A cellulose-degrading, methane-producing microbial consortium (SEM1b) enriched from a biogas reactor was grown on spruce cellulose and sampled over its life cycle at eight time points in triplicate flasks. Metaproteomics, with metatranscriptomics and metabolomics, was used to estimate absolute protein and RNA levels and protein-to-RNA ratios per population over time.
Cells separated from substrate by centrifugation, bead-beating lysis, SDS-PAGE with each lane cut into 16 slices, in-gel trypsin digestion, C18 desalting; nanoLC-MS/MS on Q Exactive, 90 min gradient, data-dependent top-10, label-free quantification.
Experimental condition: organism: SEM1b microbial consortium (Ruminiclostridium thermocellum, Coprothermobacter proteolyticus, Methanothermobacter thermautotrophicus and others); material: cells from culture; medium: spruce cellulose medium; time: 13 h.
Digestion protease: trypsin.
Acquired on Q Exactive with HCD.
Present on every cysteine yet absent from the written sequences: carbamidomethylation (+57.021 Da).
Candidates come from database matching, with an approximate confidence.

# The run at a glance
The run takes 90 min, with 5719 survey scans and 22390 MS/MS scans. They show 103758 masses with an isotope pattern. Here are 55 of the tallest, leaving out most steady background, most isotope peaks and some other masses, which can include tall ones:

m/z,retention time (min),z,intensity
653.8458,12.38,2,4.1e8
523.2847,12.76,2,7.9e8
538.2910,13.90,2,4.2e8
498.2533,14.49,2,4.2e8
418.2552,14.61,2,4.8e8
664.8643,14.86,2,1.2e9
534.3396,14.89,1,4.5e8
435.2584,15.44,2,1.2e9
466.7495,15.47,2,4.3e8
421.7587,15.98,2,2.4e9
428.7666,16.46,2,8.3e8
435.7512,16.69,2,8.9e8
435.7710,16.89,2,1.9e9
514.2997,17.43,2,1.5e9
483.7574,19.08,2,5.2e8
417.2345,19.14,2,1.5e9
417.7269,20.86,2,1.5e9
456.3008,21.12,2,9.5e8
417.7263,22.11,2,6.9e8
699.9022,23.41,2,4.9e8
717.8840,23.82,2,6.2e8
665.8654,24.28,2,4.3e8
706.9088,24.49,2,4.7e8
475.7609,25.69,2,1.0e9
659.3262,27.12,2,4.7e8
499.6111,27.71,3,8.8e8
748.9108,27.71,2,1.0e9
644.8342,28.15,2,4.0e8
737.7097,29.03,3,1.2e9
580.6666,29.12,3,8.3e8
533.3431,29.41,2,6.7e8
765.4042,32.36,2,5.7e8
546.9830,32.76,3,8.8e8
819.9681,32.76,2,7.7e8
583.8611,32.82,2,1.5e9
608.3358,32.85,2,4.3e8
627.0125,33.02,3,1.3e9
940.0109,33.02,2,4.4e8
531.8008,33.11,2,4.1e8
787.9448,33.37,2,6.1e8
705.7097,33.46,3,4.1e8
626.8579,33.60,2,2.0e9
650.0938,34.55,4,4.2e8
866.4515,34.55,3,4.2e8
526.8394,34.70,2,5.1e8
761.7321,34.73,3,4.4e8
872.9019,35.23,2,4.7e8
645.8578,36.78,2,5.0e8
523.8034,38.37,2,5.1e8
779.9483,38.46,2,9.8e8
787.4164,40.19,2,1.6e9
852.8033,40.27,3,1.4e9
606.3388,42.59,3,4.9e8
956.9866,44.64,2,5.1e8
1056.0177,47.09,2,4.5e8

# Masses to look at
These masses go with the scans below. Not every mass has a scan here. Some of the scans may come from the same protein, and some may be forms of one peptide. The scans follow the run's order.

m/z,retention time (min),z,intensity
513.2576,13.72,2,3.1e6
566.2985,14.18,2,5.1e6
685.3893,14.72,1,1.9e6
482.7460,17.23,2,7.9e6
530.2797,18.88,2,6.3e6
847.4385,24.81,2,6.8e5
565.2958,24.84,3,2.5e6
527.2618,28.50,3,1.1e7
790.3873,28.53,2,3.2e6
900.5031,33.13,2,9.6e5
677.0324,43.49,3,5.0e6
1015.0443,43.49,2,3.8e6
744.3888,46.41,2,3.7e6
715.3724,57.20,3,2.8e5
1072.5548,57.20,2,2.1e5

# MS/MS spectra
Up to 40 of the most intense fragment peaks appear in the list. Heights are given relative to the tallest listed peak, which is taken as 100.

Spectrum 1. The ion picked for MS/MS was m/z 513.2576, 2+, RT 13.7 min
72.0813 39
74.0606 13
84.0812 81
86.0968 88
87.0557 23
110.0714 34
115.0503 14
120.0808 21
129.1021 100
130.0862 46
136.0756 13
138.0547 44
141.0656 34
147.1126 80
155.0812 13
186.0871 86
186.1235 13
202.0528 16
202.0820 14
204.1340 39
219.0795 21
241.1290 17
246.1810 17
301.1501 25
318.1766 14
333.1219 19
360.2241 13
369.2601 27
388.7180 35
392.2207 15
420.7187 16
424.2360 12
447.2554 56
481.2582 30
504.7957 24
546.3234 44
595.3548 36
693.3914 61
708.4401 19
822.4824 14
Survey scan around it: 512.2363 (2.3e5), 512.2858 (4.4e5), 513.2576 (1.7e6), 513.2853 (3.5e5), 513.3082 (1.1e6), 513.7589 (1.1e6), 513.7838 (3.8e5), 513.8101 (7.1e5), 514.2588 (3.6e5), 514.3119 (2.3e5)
Assignment: GGAM[Oxidation]FVSNVK
Estimated probability: 0.99
Peaks accounted for: 147.1126 is y1, 246.1810 is y2, 360.2241 is y3, 447.2554 is y4, 546.3234 is y5, 693.3914 is y6, 420.7187 is y7++, 115.0503 is b2, 186.0871 is b3, 333.1219 is b4, 129.1021 is y1-H2O, 130.0862 is y1-NH3, 388.7180 is y7-CH4SO++, 87.0557 is a2, 481.2582 is parent-CH4SO++, 202.0820 is int(SN), 219.0795 is int(AM[Oxidation]), 301.1501 is int(VSN), 72.0813 is immonium V, 84.0812 is immonium K-NH3, 120.0808 is immonium F

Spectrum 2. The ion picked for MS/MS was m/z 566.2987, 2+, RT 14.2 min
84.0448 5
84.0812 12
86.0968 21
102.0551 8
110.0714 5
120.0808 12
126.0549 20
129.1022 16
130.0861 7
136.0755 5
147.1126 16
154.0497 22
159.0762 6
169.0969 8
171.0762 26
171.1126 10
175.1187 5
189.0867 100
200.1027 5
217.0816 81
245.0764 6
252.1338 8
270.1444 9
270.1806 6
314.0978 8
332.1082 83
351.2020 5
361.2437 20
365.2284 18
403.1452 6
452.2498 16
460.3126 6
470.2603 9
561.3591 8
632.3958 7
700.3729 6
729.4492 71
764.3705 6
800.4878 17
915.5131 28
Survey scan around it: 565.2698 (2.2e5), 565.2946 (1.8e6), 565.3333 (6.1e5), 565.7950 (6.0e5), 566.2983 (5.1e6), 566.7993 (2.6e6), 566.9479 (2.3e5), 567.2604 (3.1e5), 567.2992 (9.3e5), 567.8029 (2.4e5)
Assignment: SEDAPATVTIK
Estimated probability: 0.99
Peaks accounted for: 147.1126 is y1, 361.2437 is y3, 460.3126 is y4, 561.3591 is y5, 632.3958 is y6, 729.4492 is y7, 365.2284 is y7++, 800.4878 is y8, 915.5131 is y9, 217.0816 is b2, 332.1082 is b3, 403.1452 is b4, 129.1022 is y1-H2O, 130.0861 is y1-NH3, 314.0978 is b3-H2O, 189.0867 is a2, 169.0969 is int(AP), 245.0764 is int(ED), 252.1338 is int(PAT-H2O), 270.1444 is int(PAT), 470.2603 is int(PATVT), 84.0448 is immonium E-H2O, 84.0812 is immonium K-NH3, 86.0968 is immonium L/I, 102.0551 is immonium E

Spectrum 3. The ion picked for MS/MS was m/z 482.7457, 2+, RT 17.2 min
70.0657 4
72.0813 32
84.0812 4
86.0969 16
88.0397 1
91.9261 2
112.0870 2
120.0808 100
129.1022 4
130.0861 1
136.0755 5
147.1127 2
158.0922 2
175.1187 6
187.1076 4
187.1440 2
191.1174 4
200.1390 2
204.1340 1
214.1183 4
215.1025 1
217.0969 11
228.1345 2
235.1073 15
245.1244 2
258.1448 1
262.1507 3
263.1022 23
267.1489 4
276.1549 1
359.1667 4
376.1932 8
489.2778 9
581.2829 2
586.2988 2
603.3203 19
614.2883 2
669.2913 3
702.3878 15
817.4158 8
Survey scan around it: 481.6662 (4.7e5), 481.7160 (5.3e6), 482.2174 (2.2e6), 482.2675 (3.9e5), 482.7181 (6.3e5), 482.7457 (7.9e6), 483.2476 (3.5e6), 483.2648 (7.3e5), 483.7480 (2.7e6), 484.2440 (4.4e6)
Assignment: FDVNINSR
Estimated probability: 0.99
Peaks accounted for: 175.1187 is y1, 262.1507 is y2, 376.1932 is y3, 489.2778 is y4, 603.3203 is y5, 702.3878 is y6, 817.4158 is y7, 263.1022 is b2, 158.0922 is y1-NH3, 245.1244 is y2-NH3, 359.1667 is y3-NH3, 586.2988 is y5-NH3, 235.1073 is a2, 187.1076 is int(DV-CO), 200.1390 is int(NI-CO), 214.1183 is int(VN), 215.1025 is int(DV), 228.1345 is int(NI), 72.0813 is immonium V, 86.0969 is immonium L/I, 88.0397 is immonium D, 112.0870 is immonium R-NH3, 120.0808 is immonium F

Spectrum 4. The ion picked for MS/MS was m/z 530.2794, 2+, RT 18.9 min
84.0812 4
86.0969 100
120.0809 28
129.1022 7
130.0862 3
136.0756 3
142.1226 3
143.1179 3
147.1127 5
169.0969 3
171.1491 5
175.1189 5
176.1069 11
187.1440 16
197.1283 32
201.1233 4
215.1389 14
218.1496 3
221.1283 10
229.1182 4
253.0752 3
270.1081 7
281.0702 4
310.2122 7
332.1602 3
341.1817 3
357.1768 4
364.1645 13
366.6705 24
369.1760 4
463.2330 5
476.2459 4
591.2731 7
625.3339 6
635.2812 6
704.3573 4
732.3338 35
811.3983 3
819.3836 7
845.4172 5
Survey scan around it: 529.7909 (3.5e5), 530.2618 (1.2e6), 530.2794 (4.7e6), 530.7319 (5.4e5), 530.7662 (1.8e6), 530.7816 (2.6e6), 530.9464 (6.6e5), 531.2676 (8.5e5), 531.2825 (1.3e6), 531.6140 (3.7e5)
Assignment: ITLPGDVCGK
Estimated probability: 0.99
Peaks accounted for: 147.1127 is y1, 364.1645 is y3, 463.2330 is y4, 635.2812 is y6, 732.3338 is y7, 366.6705 is y7++, 845.4172 is y8, 215.1389 is b2, 129.1022 is y1-H2O, 130.0862 is y1-NH3, 197.1283 is b2-H2O, 310.2122 is b3-H2O, 187.1440 is a2, 270.1081 is int(PGD), 369.1760 is int(PGDV), 84.0812 is immonium K-NH3, 86.0969 is immonium L/I

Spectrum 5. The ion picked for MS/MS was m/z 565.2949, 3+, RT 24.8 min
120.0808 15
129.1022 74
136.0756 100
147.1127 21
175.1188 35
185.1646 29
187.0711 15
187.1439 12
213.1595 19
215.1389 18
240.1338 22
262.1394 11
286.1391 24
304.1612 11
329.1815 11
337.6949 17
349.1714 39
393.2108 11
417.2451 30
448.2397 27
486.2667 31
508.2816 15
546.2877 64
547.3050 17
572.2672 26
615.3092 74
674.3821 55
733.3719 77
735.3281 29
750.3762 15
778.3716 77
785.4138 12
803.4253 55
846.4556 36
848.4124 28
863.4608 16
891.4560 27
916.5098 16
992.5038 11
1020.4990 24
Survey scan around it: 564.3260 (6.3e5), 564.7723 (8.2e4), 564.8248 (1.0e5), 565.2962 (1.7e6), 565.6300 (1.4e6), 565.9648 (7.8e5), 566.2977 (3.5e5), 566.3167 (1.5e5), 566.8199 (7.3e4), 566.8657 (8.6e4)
Assignment: TRIDEYLEKELER
Estimated probability: 0.99
Peaks accounted for: 175.1188 is y1, 304.1612 is y2, 417.2451 is y3, 546.2877 is y4, 674.3821 is y5, 337.6949 is y5++, 803.4253 is y6, 916.5098 is y7, 486.2667 is b4, 615.3092 is b5, 778.3716 is b6, 891.4560 is b7, 1020.4990 is b8, 329.1815 is y5-NH3++, 785.4138 is y6-H2O, 393.2108 is y6-H2O++, 750.3762 is a6, 863.4608 is a7, 992.5038 is a8, 136.0756 is immonium Y

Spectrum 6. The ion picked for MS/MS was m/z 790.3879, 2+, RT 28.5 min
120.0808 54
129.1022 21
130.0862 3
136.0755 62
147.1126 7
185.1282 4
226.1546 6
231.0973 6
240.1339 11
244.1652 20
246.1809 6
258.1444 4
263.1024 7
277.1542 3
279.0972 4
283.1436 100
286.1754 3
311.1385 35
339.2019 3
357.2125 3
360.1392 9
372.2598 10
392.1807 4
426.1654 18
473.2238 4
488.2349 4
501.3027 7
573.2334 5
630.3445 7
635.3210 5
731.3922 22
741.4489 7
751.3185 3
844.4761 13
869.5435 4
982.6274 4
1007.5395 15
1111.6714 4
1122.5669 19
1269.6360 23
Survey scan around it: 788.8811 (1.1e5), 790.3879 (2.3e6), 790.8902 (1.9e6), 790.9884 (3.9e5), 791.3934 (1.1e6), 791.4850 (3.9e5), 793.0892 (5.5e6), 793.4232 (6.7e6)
Assignment: FYFDYLTEEKPK
Estimated probability: 0.99
Peaks accounted for: 147.1126 is y1, 244.1652 is y2, 372.2598 is y3, 501.3027 is y4, 630.3445 is y5, 731.3922 is y6, 844.4761 is y7, 1007.5395 is y8, 1122.5669 is y9, 1269.6360 is y10, 635.3210 is y10++, 311.1385 is b2, 573.2334 is b4, 129.1022 is y1-H2O, 130.0862 is y1-NH3, 226.1546 is y2-H2O, 283.1436 is a2, 231.0973 is int(TE), 240.1339 is int(EK-H2O), 258.1444 is int(EK), 263.1024 is int(FD), 277.1542 is int(YL), 279.0972 is int(DY), 360.1392 is int(TEE), 392.1807 is int(DYL), 426.1654 is int(YFD), 473.2238 is int(LTEE), 488.2349 is int(TEEK), 120.0808 is immonium F, 136.0755 is immonium Y

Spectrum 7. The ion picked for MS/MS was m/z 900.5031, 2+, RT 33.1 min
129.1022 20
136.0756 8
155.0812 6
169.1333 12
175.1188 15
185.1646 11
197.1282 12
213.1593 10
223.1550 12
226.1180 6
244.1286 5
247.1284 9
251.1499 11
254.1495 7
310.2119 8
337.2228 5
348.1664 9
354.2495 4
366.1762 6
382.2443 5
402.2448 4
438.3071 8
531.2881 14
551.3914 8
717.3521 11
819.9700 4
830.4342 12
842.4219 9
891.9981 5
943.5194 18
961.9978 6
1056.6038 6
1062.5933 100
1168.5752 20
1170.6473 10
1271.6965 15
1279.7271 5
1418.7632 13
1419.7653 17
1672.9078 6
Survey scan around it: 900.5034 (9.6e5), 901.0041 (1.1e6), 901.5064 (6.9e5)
Assignment: KGPVFTNILLADEINR
Estimated probability: 0.99
Peaks accounted for: 175.1188 is y1, 402.2448 is y3, 531.2881 is y4, 717.3521 is y6, 830.4342 is y7, 943.5194 is y8, 1056.6038 is y9, 1170.6473 is y10, 1271.6965 is y11, 1418.7632 is y12, 382.2443 is b4, 354.2495 is a4, 891.9981 is parent-NH3++, 254.1495 is int(GPV), 1419.7653 is y12 M+1

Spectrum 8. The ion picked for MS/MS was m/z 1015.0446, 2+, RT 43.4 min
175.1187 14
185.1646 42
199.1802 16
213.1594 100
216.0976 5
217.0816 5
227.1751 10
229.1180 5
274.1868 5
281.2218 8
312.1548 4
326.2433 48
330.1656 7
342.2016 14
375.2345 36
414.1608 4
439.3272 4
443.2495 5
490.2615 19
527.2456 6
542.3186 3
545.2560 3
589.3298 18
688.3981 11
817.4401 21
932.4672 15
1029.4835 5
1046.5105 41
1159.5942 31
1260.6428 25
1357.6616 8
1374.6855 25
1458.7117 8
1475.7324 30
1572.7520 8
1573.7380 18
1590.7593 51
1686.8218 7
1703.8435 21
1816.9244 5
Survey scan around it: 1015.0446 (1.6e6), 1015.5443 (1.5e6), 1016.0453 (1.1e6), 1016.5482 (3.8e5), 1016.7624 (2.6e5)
Assignment: LVIIDTNTLNDEVVDTVR
Estimated probability: 0.99
Peaks accounted for: 175.1187 is y1, 274.1868 is y2, 375.2345 is y3, 490.2615 is y4, 589.3298 is y5, 688.3981 is y6, 817.4401 is y7, 932.4672 is y8, 1046.5105 is y9, 1159.5942 is y10, 1260.6428 is y11, 1374.6855 is y12, 1475.7324 is y13, 1590.7593 is y14, 1703.8435 is y15, 1816.9244 is y16, 213.1594 is b2, 326.2433 is b3, 439.3272 is b4, 1029.4835 is y9-NH3, 1357.6616 is y12-NH3, 1458.7117 is y13-NH3, 1572.7520 is y14-H2O, 1573.7380 is y14-NH3, 1686.8218 is y15-NH3, 185.1646 is a2, 199.1802 is int(II-CO), 216.0976 is int(TN), 217.0816 is int(DT), 227.1751 is int(II), 229.1180 is int(ID), 312.1548 is int(IDT-H2O), 330.1656 is int(IDT), 342.2016 is int(IID), 443.2495 is int(IIDT)

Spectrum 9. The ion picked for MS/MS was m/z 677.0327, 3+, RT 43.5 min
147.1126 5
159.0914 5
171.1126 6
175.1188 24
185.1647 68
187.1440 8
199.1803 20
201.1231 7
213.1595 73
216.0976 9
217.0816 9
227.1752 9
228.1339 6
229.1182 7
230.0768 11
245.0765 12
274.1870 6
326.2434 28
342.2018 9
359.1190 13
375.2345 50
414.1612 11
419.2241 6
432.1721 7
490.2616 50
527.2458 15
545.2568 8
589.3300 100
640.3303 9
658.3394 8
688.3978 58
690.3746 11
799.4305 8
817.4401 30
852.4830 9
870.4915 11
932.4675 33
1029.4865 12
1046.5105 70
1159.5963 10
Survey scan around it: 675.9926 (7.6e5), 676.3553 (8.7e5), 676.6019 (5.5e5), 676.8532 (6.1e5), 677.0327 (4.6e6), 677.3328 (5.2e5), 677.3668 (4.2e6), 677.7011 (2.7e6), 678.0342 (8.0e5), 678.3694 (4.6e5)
Same neutral mass as scan 8, in a different charge state and at about the same time. The peaks in common include that scan's y3, y4, y5, y6, y7, y8, y9 and y10.
Assignment: LVIIDTNTLNDEVVDTVR
Estimated probability: 0.99
Peaks accounted for: 175.1188 is y1, 274.1870 is y2, 375.2345 is y3, 490.2616 is y4, 589.3300 is y5, 688.3978 is y6, 817.4401 is y7, 932.4675 is y8, 1046.5105 is y9, 1159.5963 is y10, 213.1595 is b2, 326.2434 is b3, 870.4915 is b8, 799.4305 is y7-H2O, 1029.4865 is y9-NH3, 852.4830 is b8-H2O, 185.1647 is a2, 199.1803 is int(II-CO), 201.1231 is int(TV), 216.0976 is int(TN), 217.0816 is int(DT), 227.1752 is int(II), 228.1339 is int(LN), 229.1182 is int(ID), 230.0768 is int(ND), 245.0765 is int(DE), 342.2018 is int(IID), 359.1190 is int(NDE), 432.1721 is int(DTNT)

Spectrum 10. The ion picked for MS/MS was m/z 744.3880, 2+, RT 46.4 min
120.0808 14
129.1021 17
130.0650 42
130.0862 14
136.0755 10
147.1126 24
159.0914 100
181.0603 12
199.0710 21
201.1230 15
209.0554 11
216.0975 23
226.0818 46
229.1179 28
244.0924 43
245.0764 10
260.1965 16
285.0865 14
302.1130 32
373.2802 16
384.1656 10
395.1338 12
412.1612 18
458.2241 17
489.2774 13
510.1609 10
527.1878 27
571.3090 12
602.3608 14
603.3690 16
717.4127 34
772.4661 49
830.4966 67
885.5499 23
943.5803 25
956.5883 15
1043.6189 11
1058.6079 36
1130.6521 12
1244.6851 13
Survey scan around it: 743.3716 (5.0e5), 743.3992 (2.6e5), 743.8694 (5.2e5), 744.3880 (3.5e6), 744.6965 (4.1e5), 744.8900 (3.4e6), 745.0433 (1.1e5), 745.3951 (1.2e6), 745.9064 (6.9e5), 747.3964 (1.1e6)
Assignment: ENWDILNTELLK
Estimated probability: 0.99
Peaks accounted for: 147.1126 is y1, 260.1965 is y2, 373.2802 is y3, 603.3690 is y5, 717.4127 is y6, 830.4966 is y7, 943.5803 is y8, 1058.6079 is y9, 1244.6851 is y10, 244.0924 is b2, 129.1021 is y1-H2O, 130.0862 is y1-NH3, 226.0818 is b2-H2O, 412.1612 is b3-H2O, 527.1878 is b4-H2O, 216.0975 is a2, 201.1230 is int(DI-CO), 229.1179 is int(DI), 302.1130 is int(WD), 458.2241 is int(LNTE), 159.0914 is immonium W

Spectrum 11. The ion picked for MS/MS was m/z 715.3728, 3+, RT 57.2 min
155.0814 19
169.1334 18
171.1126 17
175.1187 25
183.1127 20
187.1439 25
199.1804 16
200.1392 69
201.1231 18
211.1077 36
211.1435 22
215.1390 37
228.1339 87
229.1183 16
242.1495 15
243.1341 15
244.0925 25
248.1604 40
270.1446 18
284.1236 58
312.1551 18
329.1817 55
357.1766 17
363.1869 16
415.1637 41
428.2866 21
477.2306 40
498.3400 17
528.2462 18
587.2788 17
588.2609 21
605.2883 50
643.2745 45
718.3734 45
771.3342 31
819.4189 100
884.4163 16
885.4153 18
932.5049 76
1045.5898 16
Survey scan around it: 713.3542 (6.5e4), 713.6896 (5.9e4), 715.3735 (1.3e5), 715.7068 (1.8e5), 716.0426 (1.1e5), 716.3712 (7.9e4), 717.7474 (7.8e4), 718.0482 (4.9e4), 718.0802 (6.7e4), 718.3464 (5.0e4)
Assignment: NLTPGEMLDQILTIQNDTK
Estimated probability: 0.90
Peaks accounted for: 248.1604 is y2, 363.1869 is y3, 477.2306 is y4, 605.2883 is y5, 718.3734 is y6, 819.4189 is y7, 932.5049 is y8, 1045.5898 is y9, 228.1339 is b2, 329.1817 is b3, 587.2788 is y5-H2O, 588.2609 is y5-NH3, 211.1077 is b2-NH3, 312.1551 is b3-NH3, 200.1392 is a2, 155.0814 is int(PG), 187.1439 is int(LT-CO), 201.1231 is int(LD-CO), 215.1390 is int(LT), 229.1183 is int(LD), 242.1495 is int(QI), 244.0925 is int(DQ), 284.1236 is int(PGE), 357.1766 is int(LDQ), 415.1637 is int(PGEM), 528.2462 is int(PGEML), 643.2745 is int(PGEMLD)

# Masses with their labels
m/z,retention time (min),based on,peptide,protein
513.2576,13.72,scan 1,GGAM[Oxidation]FVSNVK,Type IV pilus assembly PilZ (A3DJG2)
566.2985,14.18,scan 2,SEDAPATVTIK,Type IV pilus assembly PilZ (A3DJG2)
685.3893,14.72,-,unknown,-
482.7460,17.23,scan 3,FDVNINSR,Type IV pilus assembly PilZ (A3DJG2)
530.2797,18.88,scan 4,ITLPGDVCGK,Type IV pilus assembly PilZ (A3DJG2)
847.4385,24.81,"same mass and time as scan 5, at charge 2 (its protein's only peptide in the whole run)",TRIDEYLEKELER,rps3 (rests on one peptide)
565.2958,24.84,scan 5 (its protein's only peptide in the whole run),TRIDEYLEKELER,rps3 (rests on one peptide)
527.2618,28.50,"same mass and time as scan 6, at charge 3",FYFDYLTEEKPK,Type IV pilus assembly PilZ (A3DJG2)
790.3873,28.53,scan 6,FYFDYLTEEKPK,Type IV pilus assembly PilZ (A3DJG2)
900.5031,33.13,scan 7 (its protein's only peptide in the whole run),KGPVFTNILLADEINR,ATPase associated with various cellular activities (L7VGV5) (rests on one peptide)
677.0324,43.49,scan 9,LVIIDTNTLNDEVVDTVR,Type IV pilus assembly PilZ (A3DJG2)
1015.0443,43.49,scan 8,LVIIDTNTLNDEVVDTVR,Type IV pilus assembly PilZ (A3DJG2)
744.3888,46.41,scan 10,ENWDILNTELLK,Type IV pilus assembly PilZ (A3DJG2)
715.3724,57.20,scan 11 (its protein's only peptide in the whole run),NLTPGEMLDQILTIQNDTK,rlmN (rests on one peptide)
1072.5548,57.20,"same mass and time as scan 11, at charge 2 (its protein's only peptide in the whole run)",NLTPGEMLDQILTIQNDTK,rlmN (rests on one peptide)

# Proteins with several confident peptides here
- Scans 1, 2, 3, 4, 6, 8, 9 and 10: 7 peptides of Type IV pilus assembly PilZ (Cthe_2893, A3DJG2, Acetivibrio thermocellus). These scans cover residues 53-62, 84-94, 110-117, 142-151, 199-210 and 270-299 of its 351 residues.